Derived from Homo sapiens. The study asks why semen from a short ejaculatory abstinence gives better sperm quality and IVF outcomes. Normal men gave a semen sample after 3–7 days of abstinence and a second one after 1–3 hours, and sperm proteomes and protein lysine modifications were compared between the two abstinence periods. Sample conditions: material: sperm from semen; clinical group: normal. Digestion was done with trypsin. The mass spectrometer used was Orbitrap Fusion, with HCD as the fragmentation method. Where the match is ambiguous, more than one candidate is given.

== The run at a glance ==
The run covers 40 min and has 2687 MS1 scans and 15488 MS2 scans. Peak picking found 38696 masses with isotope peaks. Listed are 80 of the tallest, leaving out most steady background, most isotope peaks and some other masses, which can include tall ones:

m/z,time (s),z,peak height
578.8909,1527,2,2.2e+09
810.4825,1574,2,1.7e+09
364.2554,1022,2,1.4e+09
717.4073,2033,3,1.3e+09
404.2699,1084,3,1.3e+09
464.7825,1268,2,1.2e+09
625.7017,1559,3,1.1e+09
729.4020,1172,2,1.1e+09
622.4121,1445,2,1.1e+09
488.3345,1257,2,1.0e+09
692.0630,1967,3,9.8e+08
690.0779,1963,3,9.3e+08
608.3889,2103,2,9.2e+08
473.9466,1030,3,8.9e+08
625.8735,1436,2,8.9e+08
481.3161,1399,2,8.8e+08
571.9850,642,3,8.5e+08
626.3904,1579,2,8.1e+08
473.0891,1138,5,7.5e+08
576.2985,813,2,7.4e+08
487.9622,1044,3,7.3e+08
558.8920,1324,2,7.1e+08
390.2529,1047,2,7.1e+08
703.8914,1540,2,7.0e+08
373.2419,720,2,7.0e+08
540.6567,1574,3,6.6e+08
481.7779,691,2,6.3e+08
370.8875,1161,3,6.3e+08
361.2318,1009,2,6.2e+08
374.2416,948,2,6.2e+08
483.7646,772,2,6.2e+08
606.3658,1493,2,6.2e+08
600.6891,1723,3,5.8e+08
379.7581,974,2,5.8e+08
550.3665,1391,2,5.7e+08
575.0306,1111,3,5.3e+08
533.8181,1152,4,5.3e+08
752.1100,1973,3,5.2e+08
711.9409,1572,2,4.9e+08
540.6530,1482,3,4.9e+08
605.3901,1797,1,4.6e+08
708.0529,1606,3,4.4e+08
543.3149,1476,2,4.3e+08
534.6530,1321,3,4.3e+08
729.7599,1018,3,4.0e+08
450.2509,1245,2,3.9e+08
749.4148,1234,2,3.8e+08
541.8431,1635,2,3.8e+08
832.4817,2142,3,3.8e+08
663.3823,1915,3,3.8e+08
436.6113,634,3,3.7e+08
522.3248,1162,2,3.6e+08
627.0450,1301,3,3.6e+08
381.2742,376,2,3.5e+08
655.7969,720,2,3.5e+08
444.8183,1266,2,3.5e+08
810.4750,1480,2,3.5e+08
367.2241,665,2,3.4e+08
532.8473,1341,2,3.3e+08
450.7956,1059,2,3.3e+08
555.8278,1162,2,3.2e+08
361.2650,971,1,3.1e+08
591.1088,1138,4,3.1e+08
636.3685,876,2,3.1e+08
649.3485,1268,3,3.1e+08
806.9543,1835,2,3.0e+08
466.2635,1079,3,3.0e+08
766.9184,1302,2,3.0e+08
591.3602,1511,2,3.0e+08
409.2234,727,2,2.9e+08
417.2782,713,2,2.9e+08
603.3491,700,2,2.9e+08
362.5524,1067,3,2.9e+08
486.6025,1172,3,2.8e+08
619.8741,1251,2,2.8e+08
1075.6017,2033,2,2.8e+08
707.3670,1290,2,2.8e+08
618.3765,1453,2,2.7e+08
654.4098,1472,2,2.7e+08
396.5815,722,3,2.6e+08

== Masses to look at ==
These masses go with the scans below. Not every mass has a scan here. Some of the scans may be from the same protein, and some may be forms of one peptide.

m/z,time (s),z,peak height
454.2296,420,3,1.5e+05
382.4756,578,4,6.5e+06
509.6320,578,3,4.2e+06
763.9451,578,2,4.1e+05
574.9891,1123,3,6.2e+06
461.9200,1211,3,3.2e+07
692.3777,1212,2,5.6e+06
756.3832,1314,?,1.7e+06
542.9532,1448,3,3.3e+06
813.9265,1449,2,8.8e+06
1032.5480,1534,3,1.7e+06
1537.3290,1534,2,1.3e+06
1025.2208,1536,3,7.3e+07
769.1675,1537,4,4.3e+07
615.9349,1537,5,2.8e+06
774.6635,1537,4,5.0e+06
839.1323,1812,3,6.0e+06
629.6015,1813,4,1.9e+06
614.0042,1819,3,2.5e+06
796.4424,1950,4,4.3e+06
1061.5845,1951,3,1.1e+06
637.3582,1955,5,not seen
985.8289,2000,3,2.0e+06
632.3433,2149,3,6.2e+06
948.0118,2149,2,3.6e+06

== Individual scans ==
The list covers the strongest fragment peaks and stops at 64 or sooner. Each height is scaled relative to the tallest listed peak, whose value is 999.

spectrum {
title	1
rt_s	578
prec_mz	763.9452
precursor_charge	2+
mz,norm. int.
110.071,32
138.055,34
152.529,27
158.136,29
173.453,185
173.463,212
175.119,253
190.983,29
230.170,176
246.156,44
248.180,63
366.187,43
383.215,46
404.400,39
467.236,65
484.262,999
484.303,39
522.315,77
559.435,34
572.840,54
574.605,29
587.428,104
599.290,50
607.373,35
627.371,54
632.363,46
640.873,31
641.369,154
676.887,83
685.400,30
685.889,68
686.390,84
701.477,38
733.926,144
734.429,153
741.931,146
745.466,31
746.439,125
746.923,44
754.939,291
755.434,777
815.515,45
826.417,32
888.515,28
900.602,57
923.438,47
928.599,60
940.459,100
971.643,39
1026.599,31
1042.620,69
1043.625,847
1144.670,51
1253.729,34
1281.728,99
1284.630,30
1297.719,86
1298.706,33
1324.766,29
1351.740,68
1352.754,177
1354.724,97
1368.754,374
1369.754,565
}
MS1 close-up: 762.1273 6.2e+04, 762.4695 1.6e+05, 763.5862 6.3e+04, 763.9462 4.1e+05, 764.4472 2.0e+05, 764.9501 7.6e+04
Leading candidate: [+229.1629]-K[+229.1629]NNIDTHAR, probability 99%
Source protein: Nardilysin (NRDC, O43847)
Fragment matches:
mz,ion
484.262,y4
1043.625,b5
755.434,precursor-NH3++
754.939,precursor-H2O++
175.119,y1
230.170,cleaved tag
641.369,b7++
587.428,b1
940.459,y8
1281.728,b7
676.887,b8++
522.315,b5++
467.236,y4-NH3
928.599,b4
900.602,a4
572.840,b6++
1144.670,b6
599.290,y5
923.438,y8-NH3
632.363,b7-H2O++
383.215,y3
815.515,b3
246.156,y2
366.187,y3-NH3
701.477,b2
1253.729,a7
559.435,a1
826.417,y7
110.071,imm H
1026.599,b5-NH3

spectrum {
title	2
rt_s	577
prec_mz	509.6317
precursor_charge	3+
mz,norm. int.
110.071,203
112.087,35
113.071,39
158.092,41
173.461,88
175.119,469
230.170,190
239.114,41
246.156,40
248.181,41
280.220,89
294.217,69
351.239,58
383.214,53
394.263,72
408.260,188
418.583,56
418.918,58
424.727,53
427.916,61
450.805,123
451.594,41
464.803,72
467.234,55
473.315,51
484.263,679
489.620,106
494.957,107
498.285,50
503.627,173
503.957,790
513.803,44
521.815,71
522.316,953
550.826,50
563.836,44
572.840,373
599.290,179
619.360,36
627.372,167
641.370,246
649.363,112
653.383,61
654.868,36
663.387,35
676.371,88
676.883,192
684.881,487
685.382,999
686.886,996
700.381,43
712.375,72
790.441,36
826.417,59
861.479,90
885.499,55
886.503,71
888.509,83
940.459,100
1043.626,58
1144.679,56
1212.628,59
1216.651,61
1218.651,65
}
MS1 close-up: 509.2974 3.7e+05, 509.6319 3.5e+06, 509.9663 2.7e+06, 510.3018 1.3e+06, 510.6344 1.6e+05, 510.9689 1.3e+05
Same neutral mass as scan 1, at another charge and at about the same time. Recurring here: that scan's b8++, y1, y2, y3, y4, y5, y7 and y8.
Leading candidate: [+229.1629]-K[+229.1629]NNIDTHAR, probability 99%
Source protein: Nardilysin (NRDC, O43847)
Fragment matches:
mz,ion
522.316,b5++
503.957,precursor-NH3+++
484.263,y4
175.119,y1
572.840,b6++
641.370,b7++
110.071,imm H
676.883,b8++
230.170,cleaved tag
408.260,b3++
599.290,y5
503.627,precursor-H2O+++
940.459,y8
712.375,y6
464.803,b4++
294.217,b1++
826.417,y7
1043.626,b5
351.239,b2++
1144.679,b6
467.234,y4-NH3
383.214,y3
513.803,b5-NH3++
563.836,b6-H2O++
239.114,internal TH
158.092,y1-NH3
246.156,y2
112.087,imm R-NH3

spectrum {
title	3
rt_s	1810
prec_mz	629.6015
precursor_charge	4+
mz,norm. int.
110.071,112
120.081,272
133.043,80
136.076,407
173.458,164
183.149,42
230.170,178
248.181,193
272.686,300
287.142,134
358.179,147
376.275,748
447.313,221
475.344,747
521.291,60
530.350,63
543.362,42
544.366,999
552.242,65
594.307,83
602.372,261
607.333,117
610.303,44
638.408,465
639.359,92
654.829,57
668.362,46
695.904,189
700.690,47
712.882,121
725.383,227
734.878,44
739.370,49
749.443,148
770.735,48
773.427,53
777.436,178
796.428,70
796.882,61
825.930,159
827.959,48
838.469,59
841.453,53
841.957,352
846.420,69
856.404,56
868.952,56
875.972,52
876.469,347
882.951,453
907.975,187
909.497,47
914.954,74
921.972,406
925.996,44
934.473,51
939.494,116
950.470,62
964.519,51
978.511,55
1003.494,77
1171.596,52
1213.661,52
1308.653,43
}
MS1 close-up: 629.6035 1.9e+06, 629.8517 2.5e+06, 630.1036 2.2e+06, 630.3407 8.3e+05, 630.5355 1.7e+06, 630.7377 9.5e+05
Leading candidate: [+42.0106]-MLAVHFDK[+229.1629]PGGPENLYVK[+229.1629], probability 99%
Source protein: Quinone oxidoreductase PIG3 (TP53I3, Q53FA7)
Fragment matches:
mz,ion
376.275,y1
475.344,y2
638.408,y3
882.951,b14++
136.076,imm Y
120.081,imm F
230.170,cleaved tag
825.930,b13++
358.179,b3
287.142,b2
712.882,b11++
607.333,b8++
939.494,b15++
110.071,imm H
594.307,b5
552.242,internal PGGPEN
856.404,b7
1213.661,b8

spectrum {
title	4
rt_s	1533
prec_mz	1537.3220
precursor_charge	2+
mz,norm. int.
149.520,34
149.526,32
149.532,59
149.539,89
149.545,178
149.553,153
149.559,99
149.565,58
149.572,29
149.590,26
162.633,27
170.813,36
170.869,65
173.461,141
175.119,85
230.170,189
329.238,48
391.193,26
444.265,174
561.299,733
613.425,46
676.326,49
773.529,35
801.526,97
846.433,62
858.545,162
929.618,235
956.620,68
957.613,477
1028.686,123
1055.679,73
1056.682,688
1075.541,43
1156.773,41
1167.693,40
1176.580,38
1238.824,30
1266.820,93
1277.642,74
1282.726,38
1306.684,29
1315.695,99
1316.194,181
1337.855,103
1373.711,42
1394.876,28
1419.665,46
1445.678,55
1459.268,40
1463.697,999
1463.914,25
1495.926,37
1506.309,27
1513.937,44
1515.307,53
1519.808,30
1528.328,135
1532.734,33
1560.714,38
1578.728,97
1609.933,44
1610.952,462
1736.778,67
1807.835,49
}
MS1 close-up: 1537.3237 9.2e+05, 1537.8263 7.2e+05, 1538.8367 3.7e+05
Leading candidate: [+229.1629]-VDK[+229.1629]GVVPLAGTDGETTTQGLDGLSER, probability 99%
Source protein: Fructose-bisphosphate aldolase C (ALDOC, P09972)
Fragment matches:
mz,ion
1463.697,y14
561.299,y5
1056.682,b6
957.613,b5
1610.952,b12
929.618,a5
230.170,cleaved tag
1316.194,y24++ isotope
444.265,b2
858.545,b4
1528.328,precursor-H2O++
1028.686,a6
1337.855,b9
1315.695,y24++
801.526,b3
1578.728,y15
1266.820,b8
175.119,y1
1277.642,y12
1736.778,y17
846.433,y8
1445.678,y14-H2O
676.326,y6
1807.835,y18
329.238,b1
613.425,internal K[+229.1629]GVV
1075.541,y10
1560.714,y15-H2O
1176.580,y11
1495.926,b11
773.529,a3
1238.824,a8
1306.684,y24-H2O++
1394.876,b10
391.193,y3

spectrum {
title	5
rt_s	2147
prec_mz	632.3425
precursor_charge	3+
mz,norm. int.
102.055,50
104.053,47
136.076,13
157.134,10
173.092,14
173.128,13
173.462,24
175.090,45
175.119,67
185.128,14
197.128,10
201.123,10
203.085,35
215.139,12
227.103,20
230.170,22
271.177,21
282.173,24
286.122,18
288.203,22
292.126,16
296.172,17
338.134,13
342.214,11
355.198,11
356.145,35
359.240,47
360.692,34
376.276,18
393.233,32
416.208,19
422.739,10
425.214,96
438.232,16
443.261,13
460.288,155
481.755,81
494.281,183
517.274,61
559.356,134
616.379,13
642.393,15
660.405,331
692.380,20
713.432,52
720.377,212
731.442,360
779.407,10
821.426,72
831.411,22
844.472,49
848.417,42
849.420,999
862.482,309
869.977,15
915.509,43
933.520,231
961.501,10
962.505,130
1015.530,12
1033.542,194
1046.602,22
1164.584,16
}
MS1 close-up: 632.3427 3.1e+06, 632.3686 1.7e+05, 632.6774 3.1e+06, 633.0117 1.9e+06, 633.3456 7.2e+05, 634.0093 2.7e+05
Leading candidate: [+229.1629]-YTPEEIAMATVTALR, probability 99%
Source protein: Fructose-bisphosphate aldolase C (ALDOC, P09972)
Fragment matches:
mz,ion
849.420,b5
731.442,y7
660.405,y6
862.482,y8
933.520,y9
720.377,b4
1033.542,b7
494.281,b2
460.288,y4
559.356,y5
962.505,b6
821.426,a5
175.119,y1
713.432,y7-H2O
102.055,imm E
844.472,y8-H2O
104.053,imm M
359.240,y3
175.090,internal AM-CO
915.509,y9-H2O
356.145,internal PEE
203.085,internal AM
393.233,b1
230.170,cleaved tag
288.203,y2
1046.602,y10
831.411,b5-H2O
271.177,y2-NH3
692.380,a4
227.103,internal PE
1164.584,b8
642.393,y6-H2O
185.128,internal IA
173.092,internal AT
136.076,imm Y
338.134,internal PEE-H2O
443.261,y4-NH3
173.128,internal TV-CO
1015.530,b7-H2O
342.214,y3-NH3
422.739,y8-H2O++
201.123,internal TV
157.134,internal IA-CO

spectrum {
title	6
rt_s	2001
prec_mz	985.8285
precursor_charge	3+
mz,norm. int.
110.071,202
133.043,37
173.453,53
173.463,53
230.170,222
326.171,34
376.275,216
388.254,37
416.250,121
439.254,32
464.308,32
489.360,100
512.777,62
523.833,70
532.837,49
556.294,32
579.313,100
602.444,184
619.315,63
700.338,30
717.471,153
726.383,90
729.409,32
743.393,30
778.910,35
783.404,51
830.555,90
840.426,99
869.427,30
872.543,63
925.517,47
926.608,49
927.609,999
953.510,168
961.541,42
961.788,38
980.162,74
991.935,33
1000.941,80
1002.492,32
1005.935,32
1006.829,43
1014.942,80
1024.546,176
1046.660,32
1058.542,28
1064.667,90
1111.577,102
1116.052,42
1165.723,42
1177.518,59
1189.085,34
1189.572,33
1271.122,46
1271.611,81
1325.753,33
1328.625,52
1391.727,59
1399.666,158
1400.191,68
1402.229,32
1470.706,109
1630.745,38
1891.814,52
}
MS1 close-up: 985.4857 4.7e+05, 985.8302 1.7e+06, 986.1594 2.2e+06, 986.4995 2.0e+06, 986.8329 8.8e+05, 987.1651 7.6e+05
Leading candidate: [+229.1629]-WYFGGLASC[+57.0215]GAAC[+57.0215]C[+57.0215]THPLDLLK[+229.1629], probability 99%
Source protein: Mitochondrial dicarboxylate carrier (SLC25A10, Q9UBX3)
Fragment matches:
mz,ion
927.609,y6
230.170,cleaved tag
376.275,y1
110.071,imm H
602.444,y3
1024.546,b7
953.510,b6
1399.666,b11
717.471,y4
416.250,b1
1470.706,b12
1111.577,b8
489.360,y2
579.313,b2
840.426,b5
726.383,b3
1064.667,y7
830.555,y5
1271.611,b9
1014.942,b16++
980.162,precursor-NH3+++
523.833,y7-H2O++
1177.518,b19++
1891.814,b15
1328.625,b10
783.404,b4
532.837,y7++
925.517,a6
1165.723,y8
1630.745,b13
388.254,a1
133.043,imm C(cam)
778.910,y11++
326.171,internal PLD
1189.085,y20++
1325.753,y9
464.308,y6++
439.254,internal PLDL
1005.935,b16-H2O++
1046.660,y7-H2O
743.393,y10++
1058.542,y17++

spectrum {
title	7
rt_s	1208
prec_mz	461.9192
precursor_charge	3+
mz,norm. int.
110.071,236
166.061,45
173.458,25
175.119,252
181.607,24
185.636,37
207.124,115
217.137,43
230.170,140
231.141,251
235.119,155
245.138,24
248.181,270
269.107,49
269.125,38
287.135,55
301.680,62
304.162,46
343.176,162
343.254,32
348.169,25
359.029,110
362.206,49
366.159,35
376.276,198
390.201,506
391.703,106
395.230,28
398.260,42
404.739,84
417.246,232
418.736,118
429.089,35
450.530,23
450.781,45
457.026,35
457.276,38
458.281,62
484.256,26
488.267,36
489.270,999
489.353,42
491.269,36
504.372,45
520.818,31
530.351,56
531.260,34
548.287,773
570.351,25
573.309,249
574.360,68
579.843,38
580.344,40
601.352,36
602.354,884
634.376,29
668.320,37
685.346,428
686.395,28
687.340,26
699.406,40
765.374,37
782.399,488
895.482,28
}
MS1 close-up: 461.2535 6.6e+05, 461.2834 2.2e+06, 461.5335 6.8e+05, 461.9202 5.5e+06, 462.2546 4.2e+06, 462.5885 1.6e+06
Leading candidate: [+229.1629]-C[+57.0215]VLPHMIER, probability 99%
Source protein: Dehydrogenase/reductase SDR family member 7 (DHRS7, Q9Y394)
Fragment matches:
mz,ion
489.270,b2
602.354,b3
548.287,y4
390.201,b1
782.399,y6
685.346,y5
175.119,y1
110.071,imm H
417.246,y3
343.176,y5++
235.119,internal PH
230.170,cleaved tag
418.736,b5++
207.124,internal PH-CO
391.703,y6++
574.360,a3
287.135,y2-NH3
362.206,a1
269.107,internal HM
304.162,y2
699.406,b4
668.320,y5-NH3
765.374,y6-NH3
366.159,internal PHM
531.260,y4-NH3
895.482,y7
484.256,b6++

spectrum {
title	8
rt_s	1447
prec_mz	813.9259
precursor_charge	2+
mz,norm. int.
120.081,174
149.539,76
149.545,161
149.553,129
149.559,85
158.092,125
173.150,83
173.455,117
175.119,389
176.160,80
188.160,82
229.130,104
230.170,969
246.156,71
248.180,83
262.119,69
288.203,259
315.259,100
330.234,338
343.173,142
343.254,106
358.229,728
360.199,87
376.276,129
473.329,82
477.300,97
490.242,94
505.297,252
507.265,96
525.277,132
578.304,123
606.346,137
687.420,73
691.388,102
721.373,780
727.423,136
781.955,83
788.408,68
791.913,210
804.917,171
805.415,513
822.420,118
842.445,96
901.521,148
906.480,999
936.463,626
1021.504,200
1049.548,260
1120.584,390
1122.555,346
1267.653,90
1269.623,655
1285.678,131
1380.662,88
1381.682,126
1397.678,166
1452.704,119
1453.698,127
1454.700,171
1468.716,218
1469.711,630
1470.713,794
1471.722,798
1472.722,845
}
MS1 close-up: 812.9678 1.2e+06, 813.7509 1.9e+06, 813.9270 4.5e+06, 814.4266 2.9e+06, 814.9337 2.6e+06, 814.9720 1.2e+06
Leading candidate: [+229.1629]-QFTDTNLAFNAR, probability 99%
Source protein: Tektin-5 (TEKT5, Q96M29)
Fragment matches:
mz,ion
906.480,y8
230.170,cleaved tag
721.373,b4
358.229,b1
1269.623,y11
936.463,b6
805.415,precursor-NH3++
1120.584,b8
175.119,y1
1122.555,y10
330.234,a1
1049.548,b7
505.297,b2
1021.504,y9
120.081,imm F
804.917,precursor-H2O++
343.173,y3-NH3
606.346,b3
158.092,y1-NH3
578.304,y5
822.420,b5
229.130,y2-NH3
691.388,y6
477.300,a2
507.265,y4
490.242,y4-NH3
1267.653,b9
360.199,y3
246.156,y2
262.119,internal FN
788.408,y7-NH3

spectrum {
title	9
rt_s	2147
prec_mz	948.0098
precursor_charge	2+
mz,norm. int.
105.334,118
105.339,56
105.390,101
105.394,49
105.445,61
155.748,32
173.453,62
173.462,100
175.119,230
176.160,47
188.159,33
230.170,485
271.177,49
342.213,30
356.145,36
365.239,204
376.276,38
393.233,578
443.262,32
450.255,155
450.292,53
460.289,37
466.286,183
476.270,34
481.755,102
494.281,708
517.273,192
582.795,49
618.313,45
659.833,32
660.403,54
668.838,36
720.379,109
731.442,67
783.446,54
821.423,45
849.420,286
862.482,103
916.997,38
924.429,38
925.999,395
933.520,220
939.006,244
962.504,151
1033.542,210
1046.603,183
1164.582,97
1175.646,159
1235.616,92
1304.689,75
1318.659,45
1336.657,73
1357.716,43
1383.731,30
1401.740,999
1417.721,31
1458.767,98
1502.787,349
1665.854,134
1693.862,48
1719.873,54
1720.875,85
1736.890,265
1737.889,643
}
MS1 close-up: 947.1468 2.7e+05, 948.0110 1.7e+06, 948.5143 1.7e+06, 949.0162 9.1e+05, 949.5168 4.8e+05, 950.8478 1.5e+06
The same neutral mass as scan 5, in a different charge state and at about the same time. The peaks in common include that scan's b8, y1, y4, y6, y7, y8, y9 and y10.
Leading candidate: [+229.1629]-YTPEEIAMATVTALR, probability 99%
Source protein: Fructose-bisphosphate aldolase C (ALDOC, P09972)
Fragment matches:
mz,ion
1401.740,y13
494.281,b2
393.233,b1
230.170,cleaved tag
1502.787,y14
849.420,b5
939.006,precursor-H2O++
175.119,y1
933.520,y9
1033.542,b7
365.239,a1
1046.603,y10
466.286,a2
1175.646,y11
962.504,b6
720.379,b4
862.482,y8
1164.582,b8
1235.616,b9
1304.689,y12
1336.657,b10
731.442,y7
660.403,y6
271.177,y2-NH3
821.423,a5
1318.659,b10-H2O
460.289,y4
356.145,internal PEE
476.270,b2-H2O
443.262,y4-NH3
1417.721,b11-H2O
342.213,y3-NH3
1383.731,y13-H2O

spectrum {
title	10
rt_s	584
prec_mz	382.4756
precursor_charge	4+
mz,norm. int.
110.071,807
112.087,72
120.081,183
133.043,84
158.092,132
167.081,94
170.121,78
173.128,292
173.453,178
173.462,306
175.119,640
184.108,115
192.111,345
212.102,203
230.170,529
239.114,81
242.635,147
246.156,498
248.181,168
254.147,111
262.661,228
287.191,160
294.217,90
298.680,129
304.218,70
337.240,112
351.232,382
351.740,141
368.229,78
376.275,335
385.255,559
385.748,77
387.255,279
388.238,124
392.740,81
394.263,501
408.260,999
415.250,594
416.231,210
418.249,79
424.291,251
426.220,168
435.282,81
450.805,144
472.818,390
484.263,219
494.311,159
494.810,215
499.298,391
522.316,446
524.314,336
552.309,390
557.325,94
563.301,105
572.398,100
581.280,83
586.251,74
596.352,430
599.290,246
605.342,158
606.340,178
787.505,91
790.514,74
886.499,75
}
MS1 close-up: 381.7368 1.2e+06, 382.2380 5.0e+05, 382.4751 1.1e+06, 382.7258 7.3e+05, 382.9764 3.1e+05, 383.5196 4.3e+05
Same neutral mass as scan 2, at another charge and at about the same time. The peaks in common include scan 2's b1++, b3++, b5++, y1, y2, y4 and y5.
Leading candidate: [+229.1629]-K[+229.1629]NNIDTHAR, probability 99%
Source protein: Nardilysin (NRDC, O43847)
Fragment matches:
mz,ion
408.260,b3++
110.071,imm H
175.119,y1
230.170,cleaved tag
246.156,y2
522.316,b5++
192.111,y3++
599.290,y5
484.263,y4
242.635,y4++
158.092,y1-NH3
294.217,b1++
581.280,y5-H2O
112.087,imm R-NH3
Apparently also in the isolation window: [+229.1629]-GQHPNPLR/3 at m/z 383.22, with y3 385.255, b2 415.250, y4 499.298, b3 552.309, y5 596.352

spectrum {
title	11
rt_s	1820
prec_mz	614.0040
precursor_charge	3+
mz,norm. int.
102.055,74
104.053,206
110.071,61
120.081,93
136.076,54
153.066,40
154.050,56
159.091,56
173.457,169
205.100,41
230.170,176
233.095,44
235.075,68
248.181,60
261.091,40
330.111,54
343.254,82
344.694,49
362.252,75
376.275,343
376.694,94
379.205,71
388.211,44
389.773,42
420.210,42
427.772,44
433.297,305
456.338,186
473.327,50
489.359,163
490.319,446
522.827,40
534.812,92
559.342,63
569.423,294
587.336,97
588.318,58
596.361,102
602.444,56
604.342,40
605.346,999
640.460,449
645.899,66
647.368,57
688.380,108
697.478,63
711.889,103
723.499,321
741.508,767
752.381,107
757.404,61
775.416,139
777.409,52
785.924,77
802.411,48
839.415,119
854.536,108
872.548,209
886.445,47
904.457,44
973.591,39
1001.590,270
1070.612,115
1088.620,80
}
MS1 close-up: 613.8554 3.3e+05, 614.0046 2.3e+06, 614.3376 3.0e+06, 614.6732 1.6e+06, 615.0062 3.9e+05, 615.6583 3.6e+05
Leading candidate: [+229.1629]-LLLATMESM[+15.9949]N[+0.9840]GGK[+229.1629], probability 99%
Source protein: Aldehyde dehydrogenase 1A1 (ALDH1A1, P00352)
Fragment matches:
mz,ion
605.346,y4
741.508,b5
640.460,b4
490.319,y3
376.275,y1
723.499,b5-H2O
433.297,y2
569.423,b3
1001.590,b7
872.548,b6
104.053,imm M
456.338,b2
230.170,cleaved tag
775.416,y6-CH4SO
839.415,y6
1070.612,b8-H2O
688.380,y5-CH4SO
854.536,b6-H2O
752.381,y5
587.336,y4-H2O
376.694,y5++
343.254,b1
1088.620,b8
102.055,imm E
235.075,internal SM[+15.9949]
588.318,y4-NH3
344.694,y5-CH4SO++
233.095,internal TM
904.457,y7-CH4SO
388.211,y6-CH4SO++
420.210,y6++
205.100,internal TM-CO
261.091,internal ME
973.591,a7

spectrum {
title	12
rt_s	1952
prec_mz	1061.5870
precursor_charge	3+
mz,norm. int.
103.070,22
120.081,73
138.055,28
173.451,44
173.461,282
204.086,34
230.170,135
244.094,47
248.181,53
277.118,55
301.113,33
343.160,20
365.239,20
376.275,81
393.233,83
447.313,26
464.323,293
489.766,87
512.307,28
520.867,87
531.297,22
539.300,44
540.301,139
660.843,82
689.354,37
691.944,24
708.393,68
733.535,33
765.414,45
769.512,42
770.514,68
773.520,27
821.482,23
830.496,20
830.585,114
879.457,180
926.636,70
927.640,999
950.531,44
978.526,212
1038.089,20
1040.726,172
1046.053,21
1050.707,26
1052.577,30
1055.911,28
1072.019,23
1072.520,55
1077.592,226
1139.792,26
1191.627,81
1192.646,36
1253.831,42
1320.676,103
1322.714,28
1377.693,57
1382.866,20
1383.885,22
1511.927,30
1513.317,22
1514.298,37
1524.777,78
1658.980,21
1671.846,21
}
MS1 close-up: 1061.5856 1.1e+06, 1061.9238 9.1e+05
Leading candidate: [+229.1629]-YFPAGNVVNEGFFEENVLPPK[+229.1629]K[+229.1629], probability 99%
Source protein: Golgi-associated plant pathogenesis-related protein 1 (GLIPR2, Q9H4G4)
Fragment matches:
mz,ion
927.640,y4
464.323,y4++
1077.592,b8
978.526,b7
879.457,b6
1040.726,y5
540.301,b2
230.170,cleaved tag
830.585,y3
1320.676,b10
520.867,y5++
393.233,b1
376.275,y1
1191.627,b9
1524.777,b12
120.081,imm F
708.393,b4
1377.693,b11
277.118,internal FE
244.094,internal NE
765.414,b5
950.531,a7
1253.831,y7
733.535,y2
301.113,internal NEG
1511.927,y9
512.307,a2
1055.911,precursor-NH3+++
1139.792,y6
691.944,y8++
821.482,y10-NH3++
1658.980,y10
1671.846,b13
1382.866,y8
365.239,a1
343.160,internal VNE

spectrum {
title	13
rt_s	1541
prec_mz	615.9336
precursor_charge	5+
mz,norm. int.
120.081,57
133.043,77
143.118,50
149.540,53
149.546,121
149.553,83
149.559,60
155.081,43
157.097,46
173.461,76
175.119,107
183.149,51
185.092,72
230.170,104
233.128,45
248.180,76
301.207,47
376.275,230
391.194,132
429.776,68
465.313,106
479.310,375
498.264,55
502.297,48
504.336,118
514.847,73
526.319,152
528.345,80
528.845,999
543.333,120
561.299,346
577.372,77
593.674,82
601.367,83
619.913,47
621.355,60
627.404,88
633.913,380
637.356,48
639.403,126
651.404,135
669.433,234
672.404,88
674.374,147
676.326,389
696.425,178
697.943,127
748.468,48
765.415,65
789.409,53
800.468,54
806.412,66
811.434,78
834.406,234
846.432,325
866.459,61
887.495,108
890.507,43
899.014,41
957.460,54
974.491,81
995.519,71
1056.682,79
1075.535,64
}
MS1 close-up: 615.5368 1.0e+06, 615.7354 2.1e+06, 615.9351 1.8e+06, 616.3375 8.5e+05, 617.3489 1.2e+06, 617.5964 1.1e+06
Leading candidate: [+229.1629]-VDK[+229.1629]GVVPLAGTDGETTTQGLDGLSER as its M+2 isotope, probability 99%
Source protein: Fructose-bisphosphate aldolase C (ALDOC, P09972)
Fragment matches:
mz,ion
528.845,b6++
676.326,y6
633.913,b8++
479.310,b5++
561.299,y5
846.432,y8
669.433,b9++
391.194,y3
697.943,b10++
175.119,y1
230.170,cleaved tag
974.491,y9
1056.682,b6
577.372,b7++
429.776,b4++
1075.535,y10
957.460,y9-NH3
789.409,y7
748.468,b11++
157.097,internal GV
890.507,b14-NH3++
899.014,b14++

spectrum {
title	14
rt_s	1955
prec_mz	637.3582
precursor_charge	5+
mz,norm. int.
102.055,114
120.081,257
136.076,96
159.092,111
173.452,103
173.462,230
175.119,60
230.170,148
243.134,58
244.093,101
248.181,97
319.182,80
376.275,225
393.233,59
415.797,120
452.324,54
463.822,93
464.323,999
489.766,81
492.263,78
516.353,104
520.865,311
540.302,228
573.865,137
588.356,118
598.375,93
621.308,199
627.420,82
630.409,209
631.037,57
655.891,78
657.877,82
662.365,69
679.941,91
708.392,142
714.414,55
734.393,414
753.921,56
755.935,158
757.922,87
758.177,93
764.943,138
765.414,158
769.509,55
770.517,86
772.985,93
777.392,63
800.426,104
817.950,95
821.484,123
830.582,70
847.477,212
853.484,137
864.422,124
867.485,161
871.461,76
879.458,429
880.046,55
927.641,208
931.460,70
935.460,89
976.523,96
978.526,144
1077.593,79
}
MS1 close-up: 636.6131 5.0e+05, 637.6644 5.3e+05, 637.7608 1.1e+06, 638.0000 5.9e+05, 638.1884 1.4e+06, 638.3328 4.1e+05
The same neutral mass as scan 12, in a different charge state and at about the same time. The peaks in common include that scan's b6, b7, b8, y1, y3, y4, y4++ and y5++.
Leading candidate: [+229.1629]-YFPAGNVVNEGFFEENVLPPK[+229.1629]K[+229.1629], probability 99%
Source protein: Golgi-associated plant pathogenesis-related protein 1 (GLIPR2, Q9H4G4)
Fragment matches:
mz,ion
464.323,y4++
879.458,b6
520.865,y5++
120.081,imm F
540.302,b2
376.275,y1
927.641,y4
765.414,b5
230.170,cleaved tag
978.526,b7
708.392,b4
821.484,y10-NH3++
415.797,y3++
102.055,imm E
244.093,internal NE
136.076,imm Y
627.420,y7++
1077.593,b8
830.582,y3
393.233,b1
Apparently also in the isolation window: [+229.1629]-FDEILEASDGIM[+15.9949]VAR/3 at m/z 637.66, with y1 175.119, b2 492.263, b3 621.308, y6 662.365, b4 734.393, y7 777.392, b5 847.477, y8 864.422, y9 935.460, b6 976.523

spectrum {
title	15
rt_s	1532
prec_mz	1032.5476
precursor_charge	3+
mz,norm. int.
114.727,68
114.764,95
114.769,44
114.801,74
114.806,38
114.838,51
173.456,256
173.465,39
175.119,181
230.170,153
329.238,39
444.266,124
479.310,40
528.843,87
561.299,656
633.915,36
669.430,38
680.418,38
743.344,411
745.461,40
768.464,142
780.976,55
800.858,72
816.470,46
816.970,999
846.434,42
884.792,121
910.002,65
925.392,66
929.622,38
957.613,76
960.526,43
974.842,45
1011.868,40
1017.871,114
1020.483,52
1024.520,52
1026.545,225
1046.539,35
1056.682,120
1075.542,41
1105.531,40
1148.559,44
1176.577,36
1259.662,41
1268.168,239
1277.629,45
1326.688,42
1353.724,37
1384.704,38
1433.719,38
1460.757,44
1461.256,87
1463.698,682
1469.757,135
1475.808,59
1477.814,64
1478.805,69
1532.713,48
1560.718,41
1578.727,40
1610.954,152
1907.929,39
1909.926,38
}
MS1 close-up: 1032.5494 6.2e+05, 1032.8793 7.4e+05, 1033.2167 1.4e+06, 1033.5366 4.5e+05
Against scan 4, this peptide measures about 21.99 Da heavier. Shared peaks include that scan's b6, b12, y1, y5, y8, y10, y11 and y12. Shifted by that mass, divided by the ion's charge: that scan's y24++ to 1326.688.
Leading candidate: [+229.1629]-VDK[+229.1629]GVVPLAGTDGETTTQGLDGLSER plus a sodium ion in place of a proton (+21.982 Da), site not determined, probability 90%
Source protein: Fructose-bisphosphate aldolase C (ALDOC, P09972)
Fragment matches:
mz,ion
561.299,y5
743.344,y14++
1268.168,b21++
1026.545,precursor-H2O+++
175.119,y1
230.170,cleaved tag
1610.954,b12
444.266,b2
884.792,y24+++
1056.682,b6
1461.256,b25++
528.843,b6++
957.613,b5
800.858,y15++
910.002,b14++
1020.483,y20++
1277.629,y12
960.526,b15++
846.434,y8
1326.688,y24++
1259.662,b21-NH3++
1075.542,y10
479.310,b5++
329.238,b1
669.430,b9++
929.622,a5
633.915,b8++
1176.577,y11

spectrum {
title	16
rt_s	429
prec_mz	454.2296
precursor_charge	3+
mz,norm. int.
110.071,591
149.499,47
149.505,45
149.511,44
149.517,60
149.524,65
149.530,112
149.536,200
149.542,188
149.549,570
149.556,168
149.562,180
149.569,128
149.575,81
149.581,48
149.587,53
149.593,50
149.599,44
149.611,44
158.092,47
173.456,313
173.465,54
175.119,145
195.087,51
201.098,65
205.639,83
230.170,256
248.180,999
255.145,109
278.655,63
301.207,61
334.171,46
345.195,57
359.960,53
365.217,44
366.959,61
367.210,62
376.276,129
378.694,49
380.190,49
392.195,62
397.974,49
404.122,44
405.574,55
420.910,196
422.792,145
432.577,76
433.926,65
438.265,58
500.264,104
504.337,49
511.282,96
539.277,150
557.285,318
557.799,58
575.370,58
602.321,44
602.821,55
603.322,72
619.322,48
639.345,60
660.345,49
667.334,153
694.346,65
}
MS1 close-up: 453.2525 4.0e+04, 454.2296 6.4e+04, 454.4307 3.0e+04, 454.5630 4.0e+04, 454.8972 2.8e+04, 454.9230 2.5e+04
Leading candidate: [+229.1629]-DGHQHGPMPR, probability 99%
Source protein: Uncharacterized protein FLJ43738 (Q6ZUG5)
Fragment matches:
mz,ion
110.071,imm H
557.285,y5
230.170,cleaved tag
667.334,b4
539.277,b3
175.119,y1
255.145,y2-NH3
500.264,y4
511.282,a3
694.346,y6
639.345,a4
345.195,b1
158.092,y1-NH3
334.171,b4++

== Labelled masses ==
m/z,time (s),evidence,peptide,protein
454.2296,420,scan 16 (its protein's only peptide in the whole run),[+229.1629]-DGHQHGPMPR,Uncharacterized protein FLJ43738 (Q6ZUG5) (rests on one peptide)
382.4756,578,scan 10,[+229.1629]-K[+229.1629]NNIDTHAR,NRDC
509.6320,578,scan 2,[+229.1629]-K[+229.1629]NNIDTHAR,NRDC
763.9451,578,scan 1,[+229.1629]-K[+229.1629]NNIDTHAR,NRDC
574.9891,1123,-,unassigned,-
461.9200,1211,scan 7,[+229.1629]-C[+57.0215]VLPHMIER,DHRS7
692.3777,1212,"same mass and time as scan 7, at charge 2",[+229.1629]-C[+57.0215]VLPHMIER,DHRS7
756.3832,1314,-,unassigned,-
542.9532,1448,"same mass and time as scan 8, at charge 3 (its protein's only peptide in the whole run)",[+229.1629]-QFTDTNLAFNAR,TEKT5 (rests on one peptide)
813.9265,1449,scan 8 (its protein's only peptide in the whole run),[+229.1629]-QFTDTNLAFNAR,TEKT5 (rests on one peptide)
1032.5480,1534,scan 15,"[+229.1629]-VDK[+229.1629]GVVPLAGTDGETTTQGLDGLSER, carrying a sodium ion in place of a proton (+21.982 Da) at an undetermined site",ALDOC
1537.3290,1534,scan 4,[+229.1629]-VDK[+229.1629]GVVPLAGTDGETTTQGLDGLSER,ALDOC
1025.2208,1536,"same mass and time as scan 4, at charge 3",[+229.1629]-VDK[+229.1629]GVVPLAGTDGETTTQGLDGLSER,ALDOC
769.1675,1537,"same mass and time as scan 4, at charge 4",[+229.1629]-VDK[+229.1629]GVVPLAGTDGETTTQGLDGLSER,ALDOC
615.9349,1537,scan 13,[+229.1629]-VDK[+229.1629]GVVPLAGTDGETTTQGLDGLSER as its M+2 isotope,ALDOC
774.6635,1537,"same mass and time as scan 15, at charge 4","[+229.1629]-VDK[+229.1629]GVVPLAGTDGETTTQGLDGLSER, carrying a sodium ion in place of a proton (+21.982 Da) at an undetermined site",ALDOC
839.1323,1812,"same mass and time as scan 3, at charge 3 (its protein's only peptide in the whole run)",[+42.0106]-MLAVHFDK[+229.1629]PGGPENLYVK[+229.1629],TP53I3 (rests on one peptide)
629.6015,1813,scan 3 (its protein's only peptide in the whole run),[+42.0106]-MLAVHFDK[+229.1629]PGGPENLYVK[+229.1629],TP53I3 (rests on one peptide)
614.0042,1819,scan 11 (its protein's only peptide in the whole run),[+229.1629]-LLLATMESM[+15.9949]N[+0.9840]GGK[+229.1629],ALDH1A1 (rests on one peptide)
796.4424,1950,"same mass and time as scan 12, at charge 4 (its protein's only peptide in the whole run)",[+229.1629]-YFPAGNVVNEGFFEENVLPPK[+229.1629]K[+229.1629],GLIPR2 (rests on one peptide)
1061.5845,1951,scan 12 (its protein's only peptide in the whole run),[+229.1629]-YFPAGNVVNEGFFEENVLPPK[+229.1629]K[+229.1629],GLIPR2 (rests on one peptide)
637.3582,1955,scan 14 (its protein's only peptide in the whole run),[+229.1629]-YFPAGNVVNEGFFEENVLPPK[+229.1629]K[+229.1629],GLIPR2 (rests on one peptide)
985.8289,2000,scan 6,[+229.1629]-WYFGGLASC[+57.0215]GAAC[+57.0215]C[+57.0215]THPLDLLK[+229.1629],SLC25A10
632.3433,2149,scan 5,[+229.1629]-YTPEEIAMATVTALR,ALDOC
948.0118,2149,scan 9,[+229.1629]-YTPEEIAMATVTALR,ALDOC

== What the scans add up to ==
- Scans 4, 5, 9, 13 and 15: 2 peptides of Fructose-bisphosphate aldolase C (ALDOC, P09972). These scans cover residues 109-134 and 244-258 of its 364 residues.